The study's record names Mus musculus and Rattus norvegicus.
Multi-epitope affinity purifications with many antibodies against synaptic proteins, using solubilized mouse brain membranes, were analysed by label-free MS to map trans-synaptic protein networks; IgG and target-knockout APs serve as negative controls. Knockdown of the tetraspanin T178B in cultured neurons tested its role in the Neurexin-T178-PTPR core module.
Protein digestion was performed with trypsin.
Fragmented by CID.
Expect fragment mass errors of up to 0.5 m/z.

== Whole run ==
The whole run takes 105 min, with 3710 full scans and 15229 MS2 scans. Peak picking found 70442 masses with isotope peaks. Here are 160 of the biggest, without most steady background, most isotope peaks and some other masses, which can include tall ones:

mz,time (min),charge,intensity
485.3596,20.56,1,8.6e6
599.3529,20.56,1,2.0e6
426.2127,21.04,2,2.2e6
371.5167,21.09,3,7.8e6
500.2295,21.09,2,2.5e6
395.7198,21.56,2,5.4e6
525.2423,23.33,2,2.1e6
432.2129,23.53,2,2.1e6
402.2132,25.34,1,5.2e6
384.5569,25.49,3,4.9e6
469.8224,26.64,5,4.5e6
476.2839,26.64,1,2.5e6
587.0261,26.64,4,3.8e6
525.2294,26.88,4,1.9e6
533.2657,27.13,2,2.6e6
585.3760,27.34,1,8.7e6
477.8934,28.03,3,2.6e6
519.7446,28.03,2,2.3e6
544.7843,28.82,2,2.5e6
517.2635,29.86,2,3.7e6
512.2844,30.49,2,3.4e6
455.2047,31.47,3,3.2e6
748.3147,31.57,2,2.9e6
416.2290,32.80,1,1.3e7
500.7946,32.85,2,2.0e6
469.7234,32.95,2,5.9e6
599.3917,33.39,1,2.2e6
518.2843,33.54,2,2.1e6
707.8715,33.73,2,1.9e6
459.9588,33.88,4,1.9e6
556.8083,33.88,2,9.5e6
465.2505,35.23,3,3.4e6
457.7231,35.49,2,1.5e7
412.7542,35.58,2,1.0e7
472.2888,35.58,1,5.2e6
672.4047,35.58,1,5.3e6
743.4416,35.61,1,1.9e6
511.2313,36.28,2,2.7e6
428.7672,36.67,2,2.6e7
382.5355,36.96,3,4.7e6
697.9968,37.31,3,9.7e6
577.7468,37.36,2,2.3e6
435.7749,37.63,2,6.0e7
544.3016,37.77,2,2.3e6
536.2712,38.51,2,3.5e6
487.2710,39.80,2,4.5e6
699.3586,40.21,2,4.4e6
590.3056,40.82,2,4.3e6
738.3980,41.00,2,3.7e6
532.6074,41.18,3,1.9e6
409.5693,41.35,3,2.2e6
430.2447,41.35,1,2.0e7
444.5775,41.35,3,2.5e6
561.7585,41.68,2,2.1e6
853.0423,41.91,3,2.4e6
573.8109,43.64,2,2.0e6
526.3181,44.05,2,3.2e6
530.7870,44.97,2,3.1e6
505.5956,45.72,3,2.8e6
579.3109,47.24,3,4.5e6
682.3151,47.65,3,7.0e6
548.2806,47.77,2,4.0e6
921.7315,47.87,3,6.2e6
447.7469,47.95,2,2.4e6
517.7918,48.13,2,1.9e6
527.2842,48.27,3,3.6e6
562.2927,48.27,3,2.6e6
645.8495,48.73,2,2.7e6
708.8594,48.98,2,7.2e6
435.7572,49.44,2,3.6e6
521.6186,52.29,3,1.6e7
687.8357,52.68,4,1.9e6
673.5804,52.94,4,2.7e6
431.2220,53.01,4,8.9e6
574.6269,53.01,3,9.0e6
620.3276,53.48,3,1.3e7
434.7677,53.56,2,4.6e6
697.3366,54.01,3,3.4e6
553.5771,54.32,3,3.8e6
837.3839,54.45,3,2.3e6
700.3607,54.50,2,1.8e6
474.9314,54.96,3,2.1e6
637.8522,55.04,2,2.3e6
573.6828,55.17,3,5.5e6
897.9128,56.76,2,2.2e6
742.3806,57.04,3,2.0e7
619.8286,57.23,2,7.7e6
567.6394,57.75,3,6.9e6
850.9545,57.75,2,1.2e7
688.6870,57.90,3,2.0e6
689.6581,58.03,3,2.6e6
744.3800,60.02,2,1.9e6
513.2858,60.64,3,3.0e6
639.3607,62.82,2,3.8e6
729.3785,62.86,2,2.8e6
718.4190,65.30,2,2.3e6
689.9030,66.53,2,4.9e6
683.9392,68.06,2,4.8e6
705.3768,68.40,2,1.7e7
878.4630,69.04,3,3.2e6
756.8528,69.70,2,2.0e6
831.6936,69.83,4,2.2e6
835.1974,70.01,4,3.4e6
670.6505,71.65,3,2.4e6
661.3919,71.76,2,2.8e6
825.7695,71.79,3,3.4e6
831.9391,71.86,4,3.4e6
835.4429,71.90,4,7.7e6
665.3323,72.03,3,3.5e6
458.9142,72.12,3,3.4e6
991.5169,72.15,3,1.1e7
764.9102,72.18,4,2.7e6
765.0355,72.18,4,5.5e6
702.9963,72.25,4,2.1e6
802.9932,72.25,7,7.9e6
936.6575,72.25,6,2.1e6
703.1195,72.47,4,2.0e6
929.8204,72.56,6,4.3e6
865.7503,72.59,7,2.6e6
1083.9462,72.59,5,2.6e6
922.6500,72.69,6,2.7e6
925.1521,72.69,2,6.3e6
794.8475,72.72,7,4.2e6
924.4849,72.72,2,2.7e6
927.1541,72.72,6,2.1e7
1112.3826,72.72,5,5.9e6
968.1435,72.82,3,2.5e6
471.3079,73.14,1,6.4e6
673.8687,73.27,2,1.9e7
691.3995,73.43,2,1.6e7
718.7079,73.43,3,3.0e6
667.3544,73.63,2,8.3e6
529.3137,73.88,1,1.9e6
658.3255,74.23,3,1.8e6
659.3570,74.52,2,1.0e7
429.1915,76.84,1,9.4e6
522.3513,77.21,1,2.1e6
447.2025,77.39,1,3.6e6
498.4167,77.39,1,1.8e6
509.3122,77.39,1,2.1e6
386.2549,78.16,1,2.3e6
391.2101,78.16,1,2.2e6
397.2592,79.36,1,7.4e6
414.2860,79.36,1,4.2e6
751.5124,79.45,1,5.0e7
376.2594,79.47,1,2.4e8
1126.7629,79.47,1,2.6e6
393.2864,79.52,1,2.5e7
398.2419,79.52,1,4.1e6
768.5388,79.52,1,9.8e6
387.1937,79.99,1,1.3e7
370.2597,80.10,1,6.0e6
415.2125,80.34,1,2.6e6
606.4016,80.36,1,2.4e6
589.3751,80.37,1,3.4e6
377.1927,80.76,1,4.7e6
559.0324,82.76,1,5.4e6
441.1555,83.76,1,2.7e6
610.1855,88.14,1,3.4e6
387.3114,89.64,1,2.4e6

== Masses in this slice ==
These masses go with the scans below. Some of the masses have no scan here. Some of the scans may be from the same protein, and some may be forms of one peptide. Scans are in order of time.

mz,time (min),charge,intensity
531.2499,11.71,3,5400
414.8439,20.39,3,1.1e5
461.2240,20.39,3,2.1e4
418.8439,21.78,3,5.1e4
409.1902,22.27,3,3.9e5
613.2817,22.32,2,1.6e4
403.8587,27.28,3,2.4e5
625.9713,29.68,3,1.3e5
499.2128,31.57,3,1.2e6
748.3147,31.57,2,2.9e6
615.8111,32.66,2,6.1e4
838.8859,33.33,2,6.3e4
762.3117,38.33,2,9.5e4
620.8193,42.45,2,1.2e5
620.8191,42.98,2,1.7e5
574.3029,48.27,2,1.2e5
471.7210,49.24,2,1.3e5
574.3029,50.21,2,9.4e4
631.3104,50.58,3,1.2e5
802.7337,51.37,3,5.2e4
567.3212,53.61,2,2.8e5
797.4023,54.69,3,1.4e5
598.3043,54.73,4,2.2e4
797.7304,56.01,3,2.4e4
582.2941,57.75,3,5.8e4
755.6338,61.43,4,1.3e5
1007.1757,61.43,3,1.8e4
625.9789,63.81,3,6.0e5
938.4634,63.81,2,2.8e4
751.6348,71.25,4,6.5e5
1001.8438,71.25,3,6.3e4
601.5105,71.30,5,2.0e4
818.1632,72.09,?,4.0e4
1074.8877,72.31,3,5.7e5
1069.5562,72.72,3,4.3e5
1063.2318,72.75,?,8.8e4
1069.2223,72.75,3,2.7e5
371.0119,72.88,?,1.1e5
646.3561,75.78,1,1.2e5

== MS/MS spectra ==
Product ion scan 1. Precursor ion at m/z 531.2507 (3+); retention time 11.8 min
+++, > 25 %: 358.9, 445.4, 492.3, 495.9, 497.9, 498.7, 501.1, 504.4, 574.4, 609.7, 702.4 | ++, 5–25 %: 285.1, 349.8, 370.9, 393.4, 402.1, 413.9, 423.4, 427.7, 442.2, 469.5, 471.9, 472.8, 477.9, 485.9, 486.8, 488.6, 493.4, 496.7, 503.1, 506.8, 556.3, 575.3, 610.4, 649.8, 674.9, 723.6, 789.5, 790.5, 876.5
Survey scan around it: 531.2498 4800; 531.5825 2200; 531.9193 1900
Ion assignments: {"b5^2": 358.9, "b6-H2O^2": 393.4, "b6^2": 402.1, "y4": 445.4, "y5": 574.4, "y5 13C": 575.3, "b10^2": 609.7, "y11^2": 649.8, "y6": 702.4, "b12^2": 723.6, "y7": 789.5, "y8": 876.5}
Peptide call: RHM(ox)QM(ox)SSQEALNK [confident]
Source protein: Voltage-dependent R-type calcium channel subunit alpha-1E (Cacna1e, Q61290, Mus musculus)

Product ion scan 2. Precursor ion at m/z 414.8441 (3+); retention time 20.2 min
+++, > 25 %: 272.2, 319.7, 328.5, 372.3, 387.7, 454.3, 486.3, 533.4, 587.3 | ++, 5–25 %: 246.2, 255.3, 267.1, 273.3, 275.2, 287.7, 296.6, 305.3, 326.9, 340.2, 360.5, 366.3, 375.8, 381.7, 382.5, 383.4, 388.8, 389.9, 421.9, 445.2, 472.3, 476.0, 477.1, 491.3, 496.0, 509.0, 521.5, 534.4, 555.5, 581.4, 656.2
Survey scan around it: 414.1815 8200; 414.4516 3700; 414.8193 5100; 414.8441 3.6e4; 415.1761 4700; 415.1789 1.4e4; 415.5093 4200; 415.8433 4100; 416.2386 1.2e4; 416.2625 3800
Ion assignments: {"b4^2": 255.3, "y2": 272.2, "b2": 275.2, "b5^2": 328.5, "b6^2": 421.9, "b7^2": 486.3, "y4": 587.3, "b5": 656.2}
Peptide call: HHM(ox)SM(ox)WEPR [confident]
Source protein: Voltage-dependent R-type calcium channel subunit alpha-1E (Cacna1e, Q61290, Mus musculus)

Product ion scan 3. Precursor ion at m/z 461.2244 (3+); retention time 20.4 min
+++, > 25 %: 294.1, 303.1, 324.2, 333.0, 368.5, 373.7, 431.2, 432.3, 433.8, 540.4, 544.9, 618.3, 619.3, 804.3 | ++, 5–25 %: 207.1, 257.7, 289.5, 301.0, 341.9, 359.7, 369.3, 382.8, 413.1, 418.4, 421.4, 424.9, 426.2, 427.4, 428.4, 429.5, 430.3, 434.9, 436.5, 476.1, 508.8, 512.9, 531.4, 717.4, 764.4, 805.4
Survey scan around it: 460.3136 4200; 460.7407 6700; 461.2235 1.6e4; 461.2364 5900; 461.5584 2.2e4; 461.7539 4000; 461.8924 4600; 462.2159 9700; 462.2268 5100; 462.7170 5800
Ion assignments: {"b4^2": 289.5, "b2": 294.1, "y2": 303.1, "b5-H2O^2": 324.2, "b5^2": 333.0, "b6-H2O^2": 373.7, "b6^2": 382.8, "b3-H2O": 413.1, "b3": 431.2, "y7^2 or b7^2": 476.1, "b8-H2O^2": 531.4, "b8^2": 540.4, "y8^2": 544.9, "y4": 618.3, "y4 13C": 619.3, "y5": 717.4, "b6": 764.4, "y6": 804.3, "y6 13C": 805.4}
Peptide call: RHHM(ox)SVWEQR [confident]
Source protein: Voltage-dependent R-type calcium channel subunit alpha-1E (Cacna1e, Q61290, Mus musculus)

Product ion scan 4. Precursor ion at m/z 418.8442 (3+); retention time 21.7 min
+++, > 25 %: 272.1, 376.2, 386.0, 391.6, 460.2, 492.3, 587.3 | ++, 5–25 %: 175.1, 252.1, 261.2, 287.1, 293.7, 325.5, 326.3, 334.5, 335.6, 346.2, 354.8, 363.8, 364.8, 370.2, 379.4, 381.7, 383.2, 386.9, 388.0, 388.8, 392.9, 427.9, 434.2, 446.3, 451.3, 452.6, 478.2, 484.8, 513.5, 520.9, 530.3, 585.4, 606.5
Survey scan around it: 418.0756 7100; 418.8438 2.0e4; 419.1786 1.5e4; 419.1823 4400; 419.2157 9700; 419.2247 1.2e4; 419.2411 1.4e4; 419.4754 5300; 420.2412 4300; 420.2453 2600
Relative to scan 2, this peptide measures about 12.00 Da heavier. The peaks in common include that scan's y2 and y4. Shifted by that mass, divided by the ion's charge: scan 2's b4^2 to 261.2, b5^2 to 334.5, b6^2 to 427.9, b7^2 to 492.3.
Ion assignments: {"y1": 175.1, "b4-H2O^2": 252.1, "b4^2": 261.2, "y2": 272.1, "b5^2": 334.5, "y3-H2O": 383.2, "b6^2": 427.9, "b3": 434.2, "b7^2": 492.3, "y4": 587.3}
Peptide call: (fo)-HHMSM(ox)WEPR [likely]
Source protein: Voltage-dependent R-type calcium channel subunit alpha-1E (Cacna1e, Q61290, Mus musculus), if the peptide is right

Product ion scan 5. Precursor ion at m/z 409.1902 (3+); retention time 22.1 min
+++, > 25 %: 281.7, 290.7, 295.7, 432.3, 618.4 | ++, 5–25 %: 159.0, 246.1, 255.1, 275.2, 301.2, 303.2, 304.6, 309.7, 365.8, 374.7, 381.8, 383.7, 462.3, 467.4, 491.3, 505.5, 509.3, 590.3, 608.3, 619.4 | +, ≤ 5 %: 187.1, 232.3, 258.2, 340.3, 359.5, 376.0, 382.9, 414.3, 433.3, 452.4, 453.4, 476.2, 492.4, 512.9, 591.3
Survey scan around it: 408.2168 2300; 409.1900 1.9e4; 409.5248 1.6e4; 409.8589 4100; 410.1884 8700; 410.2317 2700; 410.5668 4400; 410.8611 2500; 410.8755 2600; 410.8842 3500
Against scan 3, the neutral mass is about 156.10 Da lighter. Recurring here: scan 3's y2 and y4. Shifted by that mass, divided by the ion's charge: scan 3's b3 to 275.2 (b2 here), b5^2 to 255.1 (b4^2 here), b6 to 608.3 (b5 here), b6^2 to 304.6 (b5^2 here), b8^2 to 462.3 (b7^2 here).
Ion assignments: {"imm. W": 159.0, "b4-H2O^2": 246.1, "b4^2": 255.1, "b2": 275.2, "b5-H2O^2": 295.7, "y2": 303.2, "b5^2": 304.6, "y4^2": 309.7, "y5^2": 359.5, "y3-H2O": 414.3, "y3": 432.3, "y3 13C": 433.3, "b7^2": 462.3, "y7^2": 476.2, "b4-H2O": 491.3, "b4-H2O 13C": 492.4, "b4": 509.3, "b5-H2O": 590.3, "b5-H2O 13C": 591.3, "b5": 608.3, "y4": 618.4, "y4 13C": 619.4}
Peptide call: HHM(ox)SVWEQR [confident]
Source protein: Voltage-dependent R-type calcium channel subunit alpha-1E (Cacna1e, Q61290, Mus musculus)

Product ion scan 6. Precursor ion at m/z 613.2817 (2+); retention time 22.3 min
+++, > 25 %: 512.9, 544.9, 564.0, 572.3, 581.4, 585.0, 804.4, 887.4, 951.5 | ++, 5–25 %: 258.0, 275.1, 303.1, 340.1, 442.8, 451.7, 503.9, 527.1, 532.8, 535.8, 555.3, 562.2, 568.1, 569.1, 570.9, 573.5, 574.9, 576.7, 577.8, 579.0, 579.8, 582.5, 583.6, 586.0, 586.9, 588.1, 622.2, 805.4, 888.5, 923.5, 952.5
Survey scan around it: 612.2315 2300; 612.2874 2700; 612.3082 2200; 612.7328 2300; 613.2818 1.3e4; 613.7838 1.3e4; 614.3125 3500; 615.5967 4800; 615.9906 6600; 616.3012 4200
Compared with scan 3, the neutral mass is about 156.10 Da lighter. The peaks in common include scan 3's y2, y6 and y8^2. Shifted by that mass: that scan's b3 to 275.1 (b2 here).
Ion assignments: {"b2": 275.1, "y2": 303.1, "y8-H2O^2": 535.8, "y8^2": 544.9, "y6": 804.4, "y6 13C": 805.4, "b7": 923.5, "y7": 951.5, "y7 13C": 952.5}
Peptide call: HHM(ox)SVWEQR [probable]
Source protein: Voltage-dependent R-type calcium channel subunit alpha-1E (Cacna1e, Q61290, Mus musculus)

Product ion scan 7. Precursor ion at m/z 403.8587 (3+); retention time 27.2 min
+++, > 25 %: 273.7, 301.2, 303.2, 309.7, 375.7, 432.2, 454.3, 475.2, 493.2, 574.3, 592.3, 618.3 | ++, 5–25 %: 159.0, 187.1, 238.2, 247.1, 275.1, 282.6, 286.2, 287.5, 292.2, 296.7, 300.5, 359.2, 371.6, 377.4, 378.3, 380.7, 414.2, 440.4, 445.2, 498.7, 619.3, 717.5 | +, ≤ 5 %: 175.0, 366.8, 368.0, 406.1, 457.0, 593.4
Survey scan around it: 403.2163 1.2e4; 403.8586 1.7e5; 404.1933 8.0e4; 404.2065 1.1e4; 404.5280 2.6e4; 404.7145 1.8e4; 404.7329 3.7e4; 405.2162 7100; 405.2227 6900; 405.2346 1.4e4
Relative to scan 5, this peptide measures about 15.99 Da lighter. The peaks in common include that scan's b2, y2, y3, y4, y4^2 and y5^2. Shifted by that mass, divided by the ion's charge: scan 5's b4 to 493.2, b5 to 592.3, b5^2 to 296.7, b7^2 to 454.3.
Ion assignments: {"imm. W": 159.0, "y1": 175.0, "b4-H2O^2": 238.2, "b4^2 or a2": 247.1, "b2": 275.1, "y2-NH3": 286.2, "b5^2": 296.7, "y2": 303.2, "y4^2": 309.7, "y5^2": 359.2, "b6-H2O^2": 380.7, "b3": 406.1, "y3-H2O": 414.2, "y3": 432.2, "b7-H2O^2": 445.2, "b7^2": 454.3, "b4-H2O": 475.2, "b4": 493.2, "b5-H2O": 574.3, "b5": 592.3, "b5 13C": 593.4, "y4": 618.3, "y4 13C": 619.3, "y5": 717.5}
Peptide call: HHMSVWEQR [confident]
Source protein: Voltage-dependent R-type calcium channel subunit alpha-1E (Cacna1e, Q61290, Mus musculus)

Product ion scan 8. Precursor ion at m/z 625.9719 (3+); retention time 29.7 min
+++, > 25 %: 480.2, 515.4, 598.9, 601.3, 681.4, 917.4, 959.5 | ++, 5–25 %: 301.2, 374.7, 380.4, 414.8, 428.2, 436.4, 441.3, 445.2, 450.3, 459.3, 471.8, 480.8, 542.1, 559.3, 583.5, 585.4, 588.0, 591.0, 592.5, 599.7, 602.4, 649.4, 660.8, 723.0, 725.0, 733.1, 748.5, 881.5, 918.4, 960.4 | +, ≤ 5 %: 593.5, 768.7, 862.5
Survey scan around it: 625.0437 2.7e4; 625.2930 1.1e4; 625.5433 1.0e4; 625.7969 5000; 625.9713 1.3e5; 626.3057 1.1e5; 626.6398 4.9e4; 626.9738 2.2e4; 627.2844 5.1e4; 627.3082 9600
Ion assignments: {"y6^2": 374.7, "b8-H2O^2": 414.8, "b4": 428.2, "b9-H2O^2": 450.3, "b9^2": 459.3, "y8^2": 480.2, "b5": 515.4, "y10^2": 559.3, "y5": 601.3, "y5 13C": 602.4, "y12^2": 681.4, "y13^2": 725.0, "y6": 748.5, "y7": 862.5, "b9": 917.4, "b9 13C": 918.4, "y8": 959.5, "y8 13C": 960.4}
Peptide call: AKEVSPM(ox)SAPNM(ox)PSIER [probable]
Source protein: Voltage-dependent R-type calcium channel subunit alpha-1E (Cacna1e, Q61290, Mus musculus)

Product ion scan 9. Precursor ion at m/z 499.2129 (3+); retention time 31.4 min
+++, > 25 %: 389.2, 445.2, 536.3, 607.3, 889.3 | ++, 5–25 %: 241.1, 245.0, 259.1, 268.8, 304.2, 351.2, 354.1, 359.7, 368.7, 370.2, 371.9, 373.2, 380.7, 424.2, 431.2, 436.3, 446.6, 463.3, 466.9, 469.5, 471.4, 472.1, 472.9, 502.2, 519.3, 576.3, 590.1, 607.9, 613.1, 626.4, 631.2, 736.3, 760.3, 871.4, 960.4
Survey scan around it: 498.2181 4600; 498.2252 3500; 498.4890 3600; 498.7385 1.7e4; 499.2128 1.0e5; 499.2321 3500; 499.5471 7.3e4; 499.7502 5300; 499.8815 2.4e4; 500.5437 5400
Ion assignments: {"b2": 245.0, "y4^2": 268.8, "y5^2": 304.2, "y6-H2O^2": 359.7, "y6^2": 368.7, "b3": 373.2, "b6^2": 380.7, "y3": 389.2, "y7-H2O^2": 424.2, "b7-H2O^2": 436.3, "b7^2": 445.2, "b8-H2O^2 or b8-NH3^2": 472.1, "b4": 502.2, "y4-NH3": 519.3, "y4": 536.3, "y5": 607.3, "b5-H2O": 613.1, "y10^2": 626.4, "b5": 631.2, "y6": 736.3, "b6": 760.3, "b7": 889.3, "b8": 960.4}
Peptide call: DEQEEEEAFNQK [confident]
Source protein: Voltage-dependent R-type calcium channel subunit alpha-1E (Cacna1e, Q61290, Mus musculus)

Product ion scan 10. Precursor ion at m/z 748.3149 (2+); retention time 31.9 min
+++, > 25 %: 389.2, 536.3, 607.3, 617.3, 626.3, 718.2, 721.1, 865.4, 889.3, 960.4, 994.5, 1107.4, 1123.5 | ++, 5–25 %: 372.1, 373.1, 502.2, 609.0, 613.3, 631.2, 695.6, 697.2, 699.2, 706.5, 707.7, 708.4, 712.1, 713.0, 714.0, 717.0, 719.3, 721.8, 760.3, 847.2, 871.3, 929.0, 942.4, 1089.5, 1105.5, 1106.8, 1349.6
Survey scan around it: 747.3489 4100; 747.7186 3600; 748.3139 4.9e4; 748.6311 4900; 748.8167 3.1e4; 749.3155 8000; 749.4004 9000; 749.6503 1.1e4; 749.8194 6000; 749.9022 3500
The same neutral mass as scan 9, at another charge and at about the same time. Shared peaks include that scan's b5, b6, b7, b8, y3, y4, y5 and y10^2.
Ion assignments: {"y3-NH3": 372.1, "b3": 373.1, "y3": 389.2, "b4": 502.2, "y4": 536.3, "y5": 607.3, "b5-H2O": 613.3, "y10^2": 626.3, "b5": 631.2, "b6": 760.3, "y7": 865.4, "b7-H2O": 871.3, "b7": 889.3, "b8-H2O": 942.4, "b8": 960.4, "y8": 994.5, "b9-H2O": 1089.5, "y9-H2O": 1105.5, "b9": 1107.4, "y9": 1123.5, "b11": 1349.6}
Peptide call: DEQEEEEAFNQK [confident]
Source protein: Voltage-dependent R-type calcium channel subunit alpha-1E (Cacna1e, Q61290, Mus musculus)

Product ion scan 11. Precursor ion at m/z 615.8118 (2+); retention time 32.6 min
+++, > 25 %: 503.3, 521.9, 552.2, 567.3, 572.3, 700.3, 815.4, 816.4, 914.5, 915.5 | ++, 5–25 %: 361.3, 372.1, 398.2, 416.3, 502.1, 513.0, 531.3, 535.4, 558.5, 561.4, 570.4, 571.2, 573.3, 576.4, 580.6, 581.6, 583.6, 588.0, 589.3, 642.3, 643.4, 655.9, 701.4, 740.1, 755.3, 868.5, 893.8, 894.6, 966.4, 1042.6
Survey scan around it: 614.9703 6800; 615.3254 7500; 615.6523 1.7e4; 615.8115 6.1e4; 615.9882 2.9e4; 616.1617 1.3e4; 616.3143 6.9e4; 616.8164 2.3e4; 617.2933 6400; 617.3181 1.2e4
Ion assignments: {"b4-H2O": 398.2, "b4": 416.3, "y9^2": 521.9, "b5": 531.3, "b6-H2O": 570.4, "b6-NH3": 571.2, "y4 or y10^2": 572.3, "b7-NH3": 642.3, "y5": 643.4, "y6": 700.3, "y6 13C": 701.4, "y7": 815.4, "y7 13C": 816.4, "y8": 914.5, "y8 13C": 915.5, "y9": 1042.6}
Peptide call: STKVDGASYFR [confident]
Source protein: Voltage-dependent R-type calcium channel subunit alpha-1E (Cacna1e, Q61290, Mus musculus)

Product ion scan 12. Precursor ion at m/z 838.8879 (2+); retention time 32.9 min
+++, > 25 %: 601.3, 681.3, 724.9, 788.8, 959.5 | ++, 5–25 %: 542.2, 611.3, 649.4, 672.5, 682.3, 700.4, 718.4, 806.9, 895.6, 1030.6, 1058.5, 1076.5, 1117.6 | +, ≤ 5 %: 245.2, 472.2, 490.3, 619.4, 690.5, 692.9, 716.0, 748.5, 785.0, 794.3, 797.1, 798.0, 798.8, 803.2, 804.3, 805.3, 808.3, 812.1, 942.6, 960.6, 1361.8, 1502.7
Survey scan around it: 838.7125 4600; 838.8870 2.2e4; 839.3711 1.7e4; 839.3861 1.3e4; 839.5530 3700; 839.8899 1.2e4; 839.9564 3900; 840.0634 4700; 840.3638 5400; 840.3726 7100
Compared with scan 8, this peptide measures about 199.13 Da lighter. Shared peaks include scan 8's y5, y6, y8, y12^2 and y13^2. Moved by the same mass: scan 8's b9 to 718.4 (b7 here).
Ion assignments: {"b5-H2O": 542.2, "y5": 601.3, "a6": 619.4, "y12-H2O^2": 672.5, "y12^2": 681.3, "a7": 690.5, "b7-H2O": 700.4, "b7": 718.4, "y13^2": 724.9, "y6": 748.5, "y8-NH3": 942.6, "y8": 959.5, "y8 13C": 960.6, "y9": 1030.6, "b10-H2O": 1058.5, "b10": 1076.5, "y10": 1117.6, "b14": 1502.7}
Peptide call: EVSPM(ox)SAPNM(ox)PSIER [confident]
Source protein: Voltage-dependent R-type calcium channel subunit alpha-1E (Cacna1e, Q61290, Mus musculus)

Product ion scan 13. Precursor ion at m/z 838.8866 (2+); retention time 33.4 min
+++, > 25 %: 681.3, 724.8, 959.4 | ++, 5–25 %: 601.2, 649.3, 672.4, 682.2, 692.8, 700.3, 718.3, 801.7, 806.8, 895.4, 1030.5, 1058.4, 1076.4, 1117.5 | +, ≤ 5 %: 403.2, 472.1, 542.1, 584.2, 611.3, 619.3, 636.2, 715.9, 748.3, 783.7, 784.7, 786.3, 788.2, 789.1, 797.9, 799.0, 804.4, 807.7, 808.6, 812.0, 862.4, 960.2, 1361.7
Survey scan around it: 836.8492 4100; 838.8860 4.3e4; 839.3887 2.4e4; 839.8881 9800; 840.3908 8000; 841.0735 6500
Same precursor as scan 12. The peaks in common include scan 12's b10, y5, y6, y8, y9, y10, y12^2 and y13^2.
Ion assignments: {"b5-H2O": 542.1, "y5-NH3": 584.2, "y5": 601.2, "a6": 619.3, "y12-H2O^2": 672.4, "y12^2": 681.3, "b7-H2O": 700.3, "b7": 718.3, "y13^2": 724.8, "y6": 748.3, "y7": 862.4, "y8": 959.4, "y9": 1030.5, "b10-H2O": 1058.4, "b10": 1076.4, "y10": 1117.5, "y12": 1361.7}
Peptide call: EVSPM(ox)SAPNM(ox)PSIER [confident]
Source protein: Voltage-dependent R-type calcium channel subunit alpha-1E (Cacna1e, Q61290, Mus musculus)

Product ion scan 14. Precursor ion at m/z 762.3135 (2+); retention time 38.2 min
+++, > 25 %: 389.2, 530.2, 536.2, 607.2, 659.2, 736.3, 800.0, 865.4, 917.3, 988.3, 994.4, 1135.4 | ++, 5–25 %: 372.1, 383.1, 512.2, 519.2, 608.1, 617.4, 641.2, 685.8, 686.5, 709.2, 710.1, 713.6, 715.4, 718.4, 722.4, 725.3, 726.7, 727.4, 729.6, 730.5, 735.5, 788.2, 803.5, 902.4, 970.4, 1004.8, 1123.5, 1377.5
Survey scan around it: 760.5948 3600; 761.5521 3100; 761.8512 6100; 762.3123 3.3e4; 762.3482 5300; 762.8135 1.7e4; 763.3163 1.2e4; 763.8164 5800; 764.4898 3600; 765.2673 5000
Relative to scan 9, this peptide measures about 28.00 Da heavier. The peaks in common include that scan's y3, y4, y5 and y6. Moved by the same mass: that scan's b4 to 530.2, b5 to 659.2, b6 to 788.2, b7 to 917.3, b8 to 988.3.
Ion assignments: {"y3-NH3": 372.1, "b3-H2O": 383.1, "y3": 389.2, "b4-H2O": 512.2, "y4-NH3": 519.2, "b4": 530.2, "y4": 536.2, "y5": 607.2, "y5 13C": 608.1, "y10-H2O^2": 617.4, "b5-H2O": 641.2, "b5": 659.2, "y6-H2O": 718.4, "y6": 736.3, "b6": 788.2, "y7": 865.4, "b7": 917.3, "b8": 988.3, "y8": 994.4, "y9": 1123.5, "b9": 1135.4, "b11": 1377.5}
Peptide call: (fo)-DEQEEEEAFNQK [probable]
Source protein: Voltage-dependent R-type calcium channel subunit alpha-1E (Cacna1e, Q61290, Mus musculus)

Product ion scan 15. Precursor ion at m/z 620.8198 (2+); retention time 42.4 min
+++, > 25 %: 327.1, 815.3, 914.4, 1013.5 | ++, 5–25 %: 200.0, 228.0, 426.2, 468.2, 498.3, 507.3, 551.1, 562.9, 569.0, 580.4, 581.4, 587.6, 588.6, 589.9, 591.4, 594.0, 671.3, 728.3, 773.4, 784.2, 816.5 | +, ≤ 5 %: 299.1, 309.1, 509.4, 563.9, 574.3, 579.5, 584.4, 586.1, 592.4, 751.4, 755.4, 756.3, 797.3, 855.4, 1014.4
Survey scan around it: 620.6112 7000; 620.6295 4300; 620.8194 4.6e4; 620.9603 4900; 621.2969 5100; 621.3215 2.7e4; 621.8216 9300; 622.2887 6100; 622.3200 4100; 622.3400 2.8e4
Ion assignments: {"a2": 200.0, "b2": 228.0, "a3": 299.1, "b3-H2O": 309.1, "b3": 327.1, "b4": 426.2, "y4": 468.2, "y9^2": 507.3, "y6": 728.3, "b7-H2O": 755.4, "b7": 773.4, "y7-H2O": 797.3, "y7": 815.3, "y7 13C": 816.5, "y8": 914.4, "y9": 1013.5, "y9 13C": 1014.4}
Peptide call: NLVVSLM(ox)SSM(ox)K [confident]
Source protein: Voltage-dependent R-type calcium channel subunit alpha-1E (Cacna1e, Q61290, Mus musculus)

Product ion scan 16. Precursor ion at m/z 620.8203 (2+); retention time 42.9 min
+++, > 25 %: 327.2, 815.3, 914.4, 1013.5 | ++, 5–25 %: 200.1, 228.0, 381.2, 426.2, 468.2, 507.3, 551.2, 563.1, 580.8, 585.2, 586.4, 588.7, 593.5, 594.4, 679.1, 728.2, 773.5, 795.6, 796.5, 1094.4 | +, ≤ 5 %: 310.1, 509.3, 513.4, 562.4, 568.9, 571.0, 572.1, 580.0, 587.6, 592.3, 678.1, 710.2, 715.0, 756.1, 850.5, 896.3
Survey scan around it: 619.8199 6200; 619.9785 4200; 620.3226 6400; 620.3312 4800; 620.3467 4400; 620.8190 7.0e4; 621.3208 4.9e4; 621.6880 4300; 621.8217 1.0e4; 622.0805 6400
Same precursor as scan 15. The peaks in common include scan 15's b4, b7, y4, y6, y7, y8, y9 and y9^2.
Ion assignments: {"a2": 200.1, "b2": 228.0, "b3-NH3": 310.1, "b3": 327.2, "y3": 381.2, "b4": 426.2, "y4": 468.2, "y9^2": 507.3, "b5": 513.4, "y6-H2O": 710.2, "y6": 728.2, "b7": 773.5, "y7": 815.3, "y8-H2O": 896.3, "y8": 914.4, "y9": 1013.5, "b10": 1094.4}
Peptide call: NLVVSLM(ox)SSM(ox)K [confident]
Source protein: Voltage-dependent R-type calcium channel subunit alpha-1E (Cacna1e, Q61290, Mus musculus)

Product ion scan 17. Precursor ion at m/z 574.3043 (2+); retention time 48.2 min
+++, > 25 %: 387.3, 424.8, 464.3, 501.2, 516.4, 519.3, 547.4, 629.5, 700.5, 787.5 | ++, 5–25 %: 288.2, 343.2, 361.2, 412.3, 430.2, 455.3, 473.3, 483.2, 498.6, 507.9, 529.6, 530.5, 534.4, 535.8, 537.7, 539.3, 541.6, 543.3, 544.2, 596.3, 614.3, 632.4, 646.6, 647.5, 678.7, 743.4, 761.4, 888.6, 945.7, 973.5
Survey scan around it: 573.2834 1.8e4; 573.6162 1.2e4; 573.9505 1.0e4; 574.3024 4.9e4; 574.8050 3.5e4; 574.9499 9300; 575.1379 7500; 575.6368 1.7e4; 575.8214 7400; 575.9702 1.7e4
Ion assignments: {"y2": 288.2, "b4-H2O": 343.2, "b4": 361.2, "y3": 387.3, "b5-H2O": 430.2, "y9^2": 473.3, "b6-H2O": 501.2, "y4": 516.4, "b6": 519.3, "b7-H2O": 614.3, "y5": 629.5, "b7": 632.4, "y6": 700.5, "b8-H2O": 743.4, "b8": 761.4, "y7": 787.5, "y8": 888.6, "y9": 945.7, "b10": 973.5}
Peptide call: N(deam)SGTSALEVLR [confident]
Source protein: Voltage-dependent R-type calcium channel subunit alpha-1E (Cacna1e, Q61290, Mus musculus)

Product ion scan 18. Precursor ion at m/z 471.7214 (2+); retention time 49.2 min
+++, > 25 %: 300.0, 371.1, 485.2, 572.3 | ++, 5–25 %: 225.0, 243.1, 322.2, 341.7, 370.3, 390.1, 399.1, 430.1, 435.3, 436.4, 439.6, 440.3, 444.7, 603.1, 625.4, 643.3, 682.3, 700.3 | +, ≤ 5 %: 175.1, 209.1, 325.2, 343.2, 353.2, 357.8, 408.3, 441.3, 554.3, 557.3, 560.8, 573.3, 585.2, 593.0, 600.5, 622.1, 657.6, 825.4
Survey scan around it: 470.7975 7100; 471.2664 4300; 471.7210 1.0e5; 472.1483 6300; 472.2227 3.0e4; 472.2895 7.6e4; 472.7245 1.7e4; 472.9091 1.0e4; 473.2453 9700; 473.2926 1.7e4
Relative to scan 11, the neutral mass is about 288.18 Da lighter. Recurring here: scan 11's y5 and y6. Moved by the same mass: scan 11's b5 to 243.1 (b2 here).
Ion assignments: {"y1": 175.1, "b2-H2O": 225.0, "b2": 243.1, "b3": 300.0, "y2": 322.2, "y6-H2O^2": 341.7, "a4": 343.2, "b4-H2O": 353.2, "b4": 371.1, "y7^2": 408.3, "a5": 430.1, "y3": 485.2, "y4-H2O": 554.3, "y4": 572.3, "y4 13C": 573.3, "b6-H2O": 603.1, "y5-H2O": 625.4, "y5": 643.3, "y6-H2O": 682.3, "y6": 700.3}
Peptide call: (fo)-VDGASYFR [probable]
Source protein: Voltage-dependent R-type calcium channel subunit alpha-1E (Cacna1e, Q61290, Mus musculus)

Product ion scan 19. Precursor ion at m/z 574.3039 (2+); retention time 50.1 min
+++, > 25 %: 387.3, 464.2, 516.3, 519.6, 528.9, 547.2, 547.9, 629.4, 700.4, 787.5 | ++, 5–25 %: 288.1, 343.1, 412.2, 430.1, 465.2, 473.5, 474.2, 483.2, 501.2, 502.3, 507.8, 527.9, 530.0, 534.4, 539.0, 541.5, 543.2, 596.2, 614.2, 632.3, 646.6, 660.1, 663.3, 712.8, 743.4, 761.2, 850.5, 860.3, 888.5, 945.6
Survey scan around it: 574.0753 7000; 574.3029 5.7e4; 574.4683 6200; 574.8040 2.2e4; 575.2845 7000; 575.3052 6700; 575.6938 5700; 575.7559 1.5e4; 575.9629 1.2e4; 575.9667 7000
Same precursor as scan 17, but 2 min later. Recurring here: that scan's y3, y4, y5, y6, y7, y8, y9 and y9^2.
Ion assignments: {"y2": 288.1, "b4-H2O": 343.1, "y3": 387.3, "b5-H2O": 430.1, "y9^2": 473.5, "b6-H2O": 501.2, "y4": 516.3, "b7-H2O": 614.2, "y5": 629.4, "b7": 632.3, "y6": 700.4, "b8-H2O": 743.4, "y7": 787.5, "b9": 860.3, "y8": 888.5, "y9": 945.6}
Peptide call: N(deam)SGTSALEVLR [confident]
Source protein: Voltage-dependent R-type calcium channel subunit alpha-1E (Cacna1e, Q61290, Mus musculus)

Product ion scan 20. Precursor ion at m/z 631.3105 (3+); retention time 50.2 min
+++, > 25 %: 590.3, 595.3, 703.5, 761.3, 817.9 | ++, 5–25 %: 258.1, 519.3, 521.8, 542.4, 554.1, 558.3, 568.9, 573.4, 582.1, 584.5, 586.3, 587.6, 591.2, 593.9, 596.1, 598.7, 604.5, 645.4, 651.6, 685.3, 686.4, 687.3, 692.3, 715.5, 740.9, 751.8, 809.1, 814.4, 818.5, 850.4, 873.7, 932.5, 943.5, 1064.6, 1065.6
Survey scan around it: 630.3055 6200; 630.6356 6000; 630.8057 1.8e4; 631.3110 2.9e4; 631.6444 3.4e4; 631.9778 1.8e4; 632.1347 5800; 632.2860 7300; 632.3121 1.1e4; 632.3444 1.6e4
Ion assignments: {"b2": 258.1, "y4": 519.3, "b9^2": 521.8, "y5": 590.3, "y5 13C": 591.2, "b10^2 or y10-H2O^2": 595.3, "y10^2": 604.5, "b11^2": 651.6, "b6 or y6-H2O": 685.3, "b12^2": 687.3, "y6": 703.5, "b13^2": 751.8, "y13^2": 761.3, "y14-H2O^2": 809.1, "b7": 814.4, "y14^2": 817.9, "y7": 850.4, "b15^2": 873.7, "y8-NH3": 932.5, "b8": 943.5}
Peptide call: AWIDKAEEVM(ox)LAEENK [confident]
Source protein: Voltage-dependent R-type calcium channel subunit alpha-1E (Cacna1e, Q61290, Mus musculus)

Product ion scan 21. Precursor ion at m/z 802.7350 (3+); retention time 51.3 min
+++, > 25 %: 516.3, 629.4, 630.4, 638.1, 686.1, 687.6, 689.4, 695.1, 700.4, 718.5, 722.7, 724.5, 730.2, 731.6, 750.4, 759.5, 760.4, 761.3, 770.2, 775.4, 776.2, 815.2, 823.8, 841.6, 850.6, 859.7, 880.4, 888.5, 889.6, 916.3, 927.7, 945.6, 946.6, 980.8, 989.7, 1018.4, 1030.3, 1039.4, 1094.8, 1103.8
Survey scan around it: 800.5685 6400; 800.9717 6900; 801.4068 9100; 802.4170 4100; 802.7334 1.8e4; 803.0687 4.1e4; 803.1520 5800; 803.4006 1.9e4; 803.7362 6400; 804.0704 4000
Against scan 17, the neutral mass is about 1258.59 Da heavier. Recurring here: scan 17's y4, y5, y6, y8 and y9.
Ion assignments: {"y4": 516.3, "y5": 629.4, "y5 13C": 630.4, "y12^2": 638.1, "y13-H2O^2": 686.1, "b6": 689.4, "y13^2": 695.1, "y6": 700.4, "b13-H2O^2 or b13-NH3^2": 722.7, "b13^2": 731.6, "y14^2": 759.5, "y15^2": 823.8, "y16^2": 859.7, "y8": 888.5, "b17^2 or b8": 889.6, "y17^2": 916.3, "y9": 945.6, "y9 13C": 946.6, "y18^2": 989.7, "b9": 1018.4, "y19^2": 1039.4, "y20^2": 1103.8}
Peptide call: AEEVM(ox)LAEENKNSGTSALEVLR [confident]
Source protein: Voltage-dependent R-type calcium channel subunit alpha-1E (Cacna1e, Q61290, Mus musculus)

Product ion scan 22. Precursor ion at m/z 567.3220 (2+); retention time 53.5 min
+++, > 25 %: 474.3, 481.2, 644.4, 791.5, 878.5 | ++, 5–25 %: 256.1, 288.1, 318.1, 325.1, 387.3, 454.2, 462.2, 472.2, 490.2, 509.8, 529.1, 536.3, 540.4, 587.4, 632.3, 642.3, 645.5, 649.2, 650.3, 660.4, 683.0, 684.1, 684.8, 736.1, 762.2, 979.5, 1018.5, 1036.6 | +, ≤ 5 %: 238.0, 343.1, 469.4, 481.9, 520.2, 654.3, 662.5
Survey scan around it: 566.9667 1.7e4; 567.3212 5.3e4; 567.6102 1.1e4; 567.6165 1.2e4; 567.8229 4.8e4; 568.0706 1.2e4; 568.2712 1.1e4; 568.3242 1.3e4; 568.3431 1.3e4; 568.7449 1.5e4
Ion assignments: {"b3-H2O": 238.0, "b3": 256.1, "y2": 288.1, "b4-H2O": 325.1, "b4": 343.1, "y3": 387.3, "a5": 462.2, "b5-H2O": 472.2, "y4": 474.3, "y9-H2O^2": 481.2, "b5": 490.2, "y10-H2O^2": 509.8, "y5": 587.4, "a7": 632.3, "b7-H2O": 642.3, "y6": 644.4, "y6 13C": 645.5, "b7": 660.4, "y7": 791.5, "y8": 878.5, "y9": 979.5, "y10-H2O": 1018.5, "y10": 1036.6}
Peptide call: PGTSFGISVLR [confident]
Source protein: Voltage-dependent R-type calcium channel subunit alpha-1E (Cacna1e, Q61290, Mus musculus) (or a close relative)

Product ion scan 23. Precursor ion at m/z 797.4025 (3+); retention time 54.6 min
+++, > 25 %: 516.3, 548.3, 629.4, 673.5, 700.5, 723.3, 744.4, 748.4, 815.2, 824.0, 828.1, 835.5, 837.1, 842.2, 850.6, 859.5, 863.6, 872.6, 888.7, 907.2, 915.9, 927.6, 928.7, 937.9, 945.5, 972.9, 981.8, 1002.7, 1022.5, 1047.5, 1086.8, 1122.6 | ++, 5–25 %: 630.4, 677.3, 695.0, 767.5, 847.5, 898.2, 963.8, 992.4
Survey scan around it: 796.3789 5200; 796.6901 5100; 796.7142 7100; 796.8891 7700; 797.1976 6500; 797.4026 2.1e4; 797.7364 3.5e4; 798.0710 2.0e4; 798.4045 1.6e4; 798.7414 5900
Against scan 21, this peptide measures about 16.00 Da lighter. Recurring here: that scan's y5, y6, y8, y9, y13^2, y15^2, y16^2 and y17^2. Shifted by that mass, divided by the ion's charge: that scan's b6 to 673.5, b13^2 to 723.3, y18^2 to 981.8.
Ion assignments: {"y4": 516.3, "y5": 629.4, "y5 13C": 630.4, "b6": 673.5, "y13^2": 695.0, "y6": 700.5, "b13^2": 723.3, "b7": 744.4, "y15^2": 824.0, "y16^2": 859.5, "y8": 888.7, "y17^2": 915.9, "b18^2": 937.9, "y9": 945.5, "y18^2": 981.8, "b19^2": 1002.7}
Peptide call: AEEVMLAEENKNSGTSALEVLR [probable]
Source protein: Voltage-dependent R-type calcium channel subunit alpha-1E (Cacna1e, Q61290, Mus musculus)

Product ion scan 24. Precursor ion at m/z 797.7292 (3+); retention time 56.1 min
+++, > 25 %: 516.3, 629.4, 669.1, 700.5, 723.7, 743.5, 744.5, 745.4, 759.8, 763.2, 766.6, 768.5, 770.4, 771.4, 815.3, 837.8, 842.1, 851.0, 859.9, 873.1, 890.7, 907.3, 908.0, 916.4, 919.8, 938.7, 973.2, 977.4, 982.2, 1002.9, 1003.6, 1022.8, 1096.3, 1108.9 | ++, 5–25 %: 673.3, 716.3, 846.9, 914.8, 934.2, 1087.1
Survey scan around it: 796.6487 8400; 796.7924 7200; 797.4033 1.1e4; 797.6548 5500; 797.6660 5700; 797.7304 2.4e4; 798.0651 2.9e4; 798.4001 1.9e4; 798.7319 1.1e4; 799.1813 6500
Ion assignments: {"y4": 516.3, "y5": 629.4, "b6": 673.3, "y6": 700.5, "a7": 716.3, "b13^2": 723.7, "b7": 744.5, "y14^2": 759.8, "y7-NH3": 770.4, "y16^2": 859.9, "y17^2": 916.4, "b18^2": 938.7, "y18^2": 982.2, "b19^2": 1002.9, "y20-H2O^2": 1087.1, "y20^2": 1096.3, "b21^2": 1108.9}
Peptide call: AEEVMLAEENKN(deam)SGTSALEVLR [possible]; alternatively AEEVMLAEEN(deam)KNSGTSALEVLR [unlikely]
Too few site-determining ions to place the modification firmly.
Source protein: Voltage-dependent R-type calcium channel subunit alpha-1E (Cacna1e, Q61290, Mus musculus), if the peptide is right

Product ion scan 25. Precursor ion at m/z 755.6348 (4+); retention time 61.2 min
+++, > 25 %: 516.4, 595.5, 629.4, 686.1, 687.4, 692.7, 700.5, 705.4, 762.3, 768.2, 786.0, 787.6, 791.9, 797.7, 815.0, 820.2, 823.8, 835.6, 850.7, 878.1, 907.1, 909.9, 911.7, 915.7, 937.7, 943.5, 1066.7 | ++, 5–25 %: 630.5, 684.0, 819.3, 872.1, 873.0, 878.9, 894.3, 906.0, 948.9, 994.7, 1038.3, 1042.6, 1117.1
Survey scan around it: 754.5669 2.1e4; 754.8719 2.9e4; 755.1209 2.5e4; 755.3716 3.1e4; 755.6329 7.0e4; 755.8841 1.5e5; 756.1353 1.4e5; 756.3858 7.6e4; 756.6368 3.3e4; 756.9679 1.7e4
Against scan 21, this peptide measures about 613.33 Da heavier. Shared peaks include that scan's y4, y5 and y6. Shifted by that mass, divided by the ion's charge: scan 21's b13^2 to 1038.3 (b18^2 here).
Ion assignments: {"y4": 516.4, "b10^2": 595.5, "y5": 629.4, "y5 13C": 630.5, "b12^2": 687.4, "y6": 700.5, "y7": 787.6, "b23^3": 835.6, "b25^3": 911.7, "b16^2": 937.7, "b8": 943.5, "b17^2": 994.7, "b18^2": 1038.3, "b9": 1042.6, "b19^2": 1066.7, "b20^2": 1117.1}
Peptide call: AWIDKAEEVM(ox)LAEENKNSGTSALEVLR [confident]
Source protein: Voltage-dependent R-type calcium channel subunit alpha-1E (Cacna1e, Q61290, Mus musculus)

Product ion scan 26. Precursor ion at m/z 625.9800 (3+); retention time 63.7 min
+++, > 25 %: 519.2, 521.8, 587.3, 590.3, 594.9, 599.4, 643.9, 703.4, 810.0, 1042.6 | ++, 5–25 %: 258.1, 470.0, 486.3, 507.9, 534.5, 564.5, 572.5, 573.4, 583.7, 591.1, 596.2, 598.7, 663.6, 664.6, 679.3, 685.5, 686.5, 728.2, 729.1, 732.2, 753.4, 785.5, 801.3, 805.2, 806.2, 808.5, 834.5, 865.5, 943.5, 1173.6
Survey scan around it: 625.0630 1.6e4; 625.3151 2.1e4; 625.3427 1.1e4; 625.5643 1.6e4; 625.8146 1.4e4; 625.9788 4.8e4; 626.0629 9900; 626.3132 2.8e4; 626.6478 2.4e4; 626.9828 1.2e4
Against scan 20, the neutral mass is about 15.99 Da lighter. Recurring here: that scan's b2, b8, b9^2, y4, y5 and y6. Moved by the same mass, divided by the ion's charge: scan 20's b11^2 to 643.9, b12^2 to 679.3, b15^2 to 865.5, y7 to 834.5, y10^2 to 596.2.
Ion assignments: {"b2": 258.1, "b4": 486.3, "y4": 519.2, "b9^2": 521.8, "b10^2": 587.3, "y5": 590.3, "y5 13C": 591.1, "y10^2": 596.2, "b11^2": 643.9, "b12^2": 679.3, "b6": 685.5, "y6": 703.4, "y13^2": 753.4, "b14^2": 808.5, "y14^2": 810.0, "y7": 834.5, "b15^2": 865.5, "b8": 943.5, "b9": 1042.6, "b10": 1173.6}
Peptide call: AWIDKAEEVMLAEENK [confident]
Source protein: Voltage-dependent R-type calcium channel subunit alpha-1E (Cacna1e, Q61290, Mus musculus)

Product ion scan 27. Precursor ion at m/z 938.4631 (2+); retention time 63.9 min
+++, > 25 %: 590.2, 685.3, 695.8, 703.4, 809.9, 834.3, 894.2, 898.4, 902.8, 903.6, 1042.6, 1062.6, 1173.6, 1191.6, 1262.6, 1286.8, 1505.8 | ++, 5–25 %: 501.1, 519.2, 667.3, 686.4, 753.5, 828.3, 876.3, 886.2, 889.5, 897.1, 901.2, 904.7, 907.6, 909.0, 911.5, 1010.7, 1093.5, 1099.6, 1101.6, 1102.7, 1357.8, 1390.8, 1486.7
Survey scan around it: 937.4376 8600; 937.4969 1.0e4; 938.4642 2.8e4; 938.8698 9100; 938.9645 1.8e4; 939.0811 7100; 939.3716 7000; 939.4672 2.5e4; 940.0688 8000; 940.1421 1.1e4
The same neutral mass as scan 26, in a different charge state and at about the same time. Shared peaks include scan 26's b9, b10, y4, y5, y6, y7, y13^2 and y14^2.
Ion assignments: {"y4": 519.2, "y5": 590.2, "b6": 685.3, "y12^2": 695.8, "y6": 703.4, "y13^2": 753.5, "y14^2": 809.9, "y7": 834.3, "y15-H2O^2": 894.2, "y15^2": 902.8, "b9": 1042.6, "y9": 1062.6, "b10": 1173.6, "y10": 1191.6, "y11": 1262.6, "b11": 1286.8, "b12": 1357.8, "y12": 1390.8, "b13": 1486.7, "y13": 1505.8}
Peptide call: AWIDKAEEVMLAEENK [confident]
Source protein: Voltage-dependent R-type calcium channel subunit alpha-1E (Cacna1e, Q61290, Mus musculus)

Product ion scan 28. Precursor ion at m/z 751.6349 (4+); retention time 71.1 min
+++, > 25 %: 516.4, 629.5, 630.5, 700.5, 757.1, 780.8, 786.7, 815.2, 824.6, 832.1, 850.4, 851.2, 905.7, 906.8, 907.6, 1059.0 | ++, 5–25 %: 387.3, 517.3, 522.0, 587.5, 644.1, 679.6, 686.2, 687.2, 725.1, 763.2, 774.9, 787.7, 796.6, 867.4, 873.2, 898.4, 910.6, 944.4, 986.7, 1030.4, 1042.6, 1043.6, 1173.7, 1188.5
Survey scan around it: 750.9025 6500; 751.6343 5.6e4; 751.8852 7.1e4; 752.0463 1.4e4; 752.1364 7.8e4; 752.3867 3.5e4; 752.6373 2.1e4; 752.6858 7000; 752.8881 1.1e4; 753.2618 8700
Against scan 25, the neutral mass is about 16.00 Da lighter. Recurring here: that scan's b9, y4, y5 and y6. Moved by the same mass, divided by the ion's charge: that scan's b10^2 to 587.5, b12^2 to 679.6, b17^2 to 986.7, b18^2 to 1030.4, b19^2 to 1059.0.
Ion assignments: {"y3": 387.3, "y4": 516.4, "y4 13C": 517.3, "b9^2": 522.0, "b10^2": 587.5, "y5": 629.5, "y5 13C": 630.5, "b11^2": 644.1, "b12^2": 679.6, "y6": 700.5, "b7-H2O": 796.6, "b17^2": 986.7, "b18^2": 1030.4, "b9": 1042.6, "b19^2": 1059.0, "b10": 1173.7, "b22^2": 1188.5}
Peptide call: AWIDKAEEVMLAEENKNSGTSALEVLR [confident]
Source protein: Voltage-dependent R-type calcium channel subunit alpha-1E (Cacna1e, Q61290, Mus musculus)

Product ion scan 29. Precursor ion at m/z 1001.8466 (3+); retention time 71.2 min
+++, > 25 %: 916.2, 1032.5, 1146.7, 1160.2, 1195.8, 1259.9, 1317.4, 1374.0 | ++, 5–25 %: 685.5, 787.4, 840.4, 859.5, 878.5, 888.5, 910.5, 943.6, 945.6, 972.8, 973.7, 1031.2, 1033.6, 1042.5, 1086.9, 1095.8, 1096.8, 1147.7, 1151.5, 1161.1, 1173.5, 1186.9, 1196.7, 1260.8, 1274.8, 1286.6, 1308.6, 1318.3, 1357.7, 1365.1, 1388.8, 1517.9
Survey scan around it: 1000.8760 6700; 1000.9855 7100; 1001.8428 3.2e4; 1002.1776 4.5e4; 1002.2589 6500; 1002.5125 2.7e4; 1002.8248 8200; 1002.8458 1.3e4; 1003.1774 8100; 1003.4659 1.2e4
Relative to scan 25, the neutral mass is about 15.99 Da lighter. Recurring here: that scan's b8, b9 and y7.
Ion assignments: {"b6": 685.5, "y7": 787.4, "y23^3": 840.4, "y16^2": 859.5, "y24^3": 878.5, "y8": 888.5, "y17^2": 916.2, "b8": 943.6, "y9": 945.6, "y19^2": 1031.2, "y10": 1032.5, "y10 13C": 1033.6, "b9": 1042.5, "y20^2": 1095.8, "y11": 1146.7, "y11 13C": 1147.7, "y21^2": 1160.2, "b10": 1173.5, "y22^2": 1195.8, "y23^2": 1259.9, "y12": 1274.8, "b11": 1286.6, "y24^2": 1317.4, "b12": 1357.7, "y25^2": 1374.0, "y13": 1388.8, "y14": 1517.9}
Peptide call: AWIDKAEEVMLAEENKNSGTSALEVLR [confident]
Source protein: Voltage-dependent R-type calcium channel subunit alpha-1E (Cacna1e, Q61290, Mus musculus)

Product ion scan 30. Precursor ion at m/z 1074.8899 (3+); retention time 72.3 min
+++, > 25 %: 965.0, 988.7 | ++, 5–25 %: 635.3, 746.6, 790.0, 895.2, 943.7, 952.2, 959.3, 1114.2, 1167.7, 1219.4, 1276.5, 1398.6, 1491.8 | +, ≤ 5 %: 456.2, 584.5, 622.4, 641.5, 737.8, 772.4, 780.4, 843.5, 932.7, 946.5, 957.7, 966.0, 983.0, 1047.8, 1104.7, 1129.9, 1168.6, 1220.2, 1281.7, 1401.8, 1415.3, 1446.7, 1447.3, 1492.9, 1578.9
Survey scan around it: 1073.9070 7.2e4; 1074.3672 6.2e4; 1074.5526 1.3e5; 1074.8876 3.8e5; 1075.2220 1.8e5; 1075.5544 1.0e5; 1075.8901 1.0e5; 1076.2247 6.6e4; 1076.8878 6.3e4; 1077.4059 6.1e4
Ion assignments: {"y10^2": 584.5, "y5": 635.3, "y11^2": 641.5, "y13^2": 746.6, "y6": 772.4, "y14^2": 790.0, "y7": 843.5, "y16^2": 895.2, "y17^2": 952.2, "y26-NH3^3 or y26-H2O^3": 959.3, "y26^3": 965.0, "y27^3": 988.7, "y20^2": 1114.2, "y10": 1167.7, "y10 13C": 1168.6, "y22^2": 1219.4, "y23^2": 1276.5, "y11": 1281.7, "y25^2": 1398.6, "y26^2": 1446.7, "y13": 1491.8, "y13 13C": 1492.9, "y14": 1578.9}
Peptide call: EEAPPM(ox)NPLNPLNPLSPLNPLNAHPSLYR as its M+1 isotope [probable]
Source protein: Voltage-dependent R-type calcium channel subunit alpha-1E (Cacna1e, Q61290, Mus musculus)

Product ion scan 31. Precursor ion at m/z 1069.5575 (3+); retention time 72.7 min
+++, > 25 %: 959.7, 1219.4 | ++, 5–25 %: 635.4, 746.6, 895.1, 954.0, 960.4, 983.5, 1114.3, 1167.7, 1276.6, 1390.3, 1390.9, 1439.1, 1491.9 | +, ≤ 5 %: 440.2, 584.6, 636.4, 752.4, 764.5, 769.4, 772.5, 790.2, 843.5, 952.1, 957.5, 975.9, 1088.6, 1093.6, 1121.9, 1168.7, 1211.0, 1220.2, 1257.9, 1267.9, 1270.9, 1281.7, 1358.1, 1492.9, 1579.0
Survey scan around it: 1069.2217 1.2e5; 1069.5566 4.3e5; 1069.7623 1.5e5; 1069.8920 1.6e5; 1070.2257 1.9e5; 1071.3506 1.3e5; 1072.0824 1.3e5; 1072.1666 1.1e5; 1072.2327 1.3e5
Ion assignments: {"y10^2": 584.6, "y5": 635.4, "y5 13C": 636.4, "y13^2": 746.6, "b7-NH3": 752.4, "b7": 769.4, "y6": 772.5, "y14^2": 790.2, "y7": 843.5, "y16^2 or y24^3": 895.1, "y17^2": 952.1, "y8": 957.5, "y26^3": 959.7, "y27^3": 983.5, "b10": 1093.6, "y20^2": 1114.3, "y10": 1167.7, "y10 13C": 1168.7, "y22^2": 1219.4, "y23^2": 1276.6, "y11": 1281.7, "y25^2": 1390.3, "y26^2": 1439.1, "y13": 1491.9, "y13 13C": 1492.9, "y14": 1579.0}
Peptide call: EEAPPMNPLNPLNPLSPLNPLNAHPSLYR as its M+1 isotope [probable]
Source protein: Voltage-dependent R-type calcium channel subunit alpha-1E (Cacna1e, Q61290, Mus musculus)

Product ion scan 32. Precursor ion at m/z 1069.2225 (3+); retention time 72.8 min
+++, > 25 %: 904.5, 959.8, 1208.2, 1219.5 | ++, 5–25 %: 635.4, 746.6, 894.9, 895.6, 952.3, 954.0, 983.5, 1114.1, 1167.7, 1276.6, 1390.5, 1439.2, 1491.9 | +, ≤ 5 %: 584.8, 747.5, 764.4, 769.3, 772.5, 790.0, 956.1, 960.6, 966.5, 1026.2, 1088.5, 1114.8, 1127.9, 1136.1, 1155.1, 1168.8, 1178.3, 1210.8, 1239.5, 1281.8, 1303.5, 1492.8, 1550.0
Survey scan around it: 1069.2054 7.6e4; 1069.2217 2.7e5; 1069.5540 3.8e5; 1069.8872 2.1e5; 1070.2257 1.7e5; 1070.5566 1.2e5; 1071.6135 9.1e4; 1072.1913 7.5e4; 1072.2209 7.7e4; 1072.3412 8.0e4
Ion assignments: {"y5": 635.4, "y13^2": 746.6, "b7": 769.3, "y6": 772.5, "y14^2": 790.0, "y16^2 or y24^3": 894.9, "y17^2": 952.3, "y26^3": 959.8, "y27^3": 983.5, "y20^2": 1114.1, "y10": 1167.7, "y10 13C": 1168.8, "y22^2": 1219.5, "y23^2": 1276.6, "y11": 1281.8, "y25^2": 1390.5, "y26^2": 1439.2, "y13": 1491.9, "y13 13C": 1492.8}
Peptide call: EEAPPMNPLNPLNPLSPLNPLNAHPSLYR [probable]
Source protein: Voltage-dependent R-type calcium channel subunit alpha-1E (Cacna1e, Q61290, Mus musculus)

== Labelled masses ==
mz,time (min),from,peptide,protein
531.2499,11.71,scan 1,RHM(ox)QM(ox)SSQEALNK,Cacna1e
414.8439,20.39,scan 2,HHM(ox)SM(ox)WEPR,Cacna1e
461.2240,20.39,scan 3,RHHM(ox)SVWEQR,Cacna1e
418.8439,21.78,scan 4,(fo)-HHMSM(ox)WEPR (uncertain),"Cacna1e, if the peptide is right"
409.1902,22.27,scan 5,HHM(ox)SVWEQR,Cacna1e
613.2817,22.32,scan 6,HHM(ox)SVWEQR,Cacna1e
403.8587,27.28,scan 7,HHMSVWEQR,Cacna1e
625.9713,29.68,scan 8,AKEVSPM(ox)SAPNM(ox)PSIER,Cacna1e
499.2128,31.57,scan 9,DEQEEEEAFNQK,Cacna1e
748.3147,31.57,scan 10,DEQEEEEAFNQK,Cacna1e
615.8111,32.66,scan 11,STKVDGASYFR,Cacna1e
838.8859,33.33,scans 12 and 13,EVSPM(ox)SAPNM(ox)PSIER,Cacna1e
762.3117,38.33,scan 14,(fo)-DEQEEEEAFNQK,Cacna1e
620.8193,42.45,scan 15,NLVVSLM(ox)SSM(ox)K,Cacna1e
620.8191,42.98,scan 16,NLVVSLM(ox)SSM(ox)K,Cacna1e
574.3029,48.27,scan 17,N(deam)SGTSALEVLR,Cacna1e
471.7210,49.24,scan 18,(fo)-VDGASYFR,Cacna1e
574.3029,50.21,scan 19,N(deam)SGTSALEVLR,Cacna1e
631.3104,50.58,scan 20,AWIDKAEEVM(ox)LAEENK,Cacna1e
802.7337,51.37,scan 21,AEEVM(ox)LAEENKNSGTSALEVLR,Cacna1e
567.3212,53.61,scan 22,PGTSFGISVLR,Cacna1e (or a close relative)
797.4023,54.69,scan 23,AEEVMLAEENKNSGTSALEVLR,Cacna1e
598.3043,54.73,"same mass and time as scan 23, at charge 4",AEEVMLAEENKNSGTSALEVLR,Cacna1e
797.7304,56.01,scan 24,AEEVMLAEENKN(deam)SGTSALEVLR (only a guess),"Cacna1e, if the peptide is right"
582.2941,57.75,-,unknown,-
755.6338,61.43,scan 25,AWIDKAEEVM(ox)LAEENKNSGTSALEVLR,Cacna1e
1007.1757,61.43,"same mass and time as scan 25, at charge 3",AWIDKAEEVM(ox)LAEENKNSGTSALEVLR,Cacna1e
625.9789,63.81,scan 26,AWIDKAEEVMLAEENK,Cacna1e
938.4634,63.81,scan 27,AWIDKAEEVMLAEENK,Cacna1e
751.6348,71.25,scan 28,AWIDKAEEVMLAEENKNSGTSALEVLR,Cacna1e
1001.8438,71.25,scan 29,AWIDKAEEVMLAEENKNSGTSALEVLR,Cacna1e
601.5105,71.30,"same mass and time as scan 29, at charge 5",AWIDKAEEVMLAEENKNSGTSALEVLR,Cacna1e
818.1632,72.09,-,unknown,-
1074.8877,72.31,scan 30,EEAPPM(ox)NPLNPLNPLSPLNPLNAHPSLYR as its M+1 isotope,Cacna1e
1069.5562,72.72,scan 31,EEAPPMNPLNPLNPLSPLNPLNAHPSLYR as its M+1 isotope,Cacna1e
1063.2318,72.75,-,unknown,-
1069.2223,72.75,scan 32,EEAPPMNPLNPLNPLSPLNPLNAHPSLYR,Cacna1e
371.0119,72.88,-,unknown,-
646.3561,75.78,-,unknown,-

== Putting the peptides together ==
- Scans 1, 2, 3, 5, 6, 7, 8, 9, 10, 11, 12, 13, 14, 15, 16, 17, 18, 19, 20, 21, 22, 23, 25, 26, 27, 28, 29, 30, 31 and 32: 16 peptides of Voltage-dependent R-type calcium channel subunit alpha-1E (Cacna1e, Q61290, Mus musculus). These scans cover residues 386-412, 450-460, 563-573, 592-602, 716-727, 733-749, 755-763, 773-782 and 788-829 of its 2272 residues. 1 of the peptides could also come from a close relative. Scans 4 and 24 may belong here too.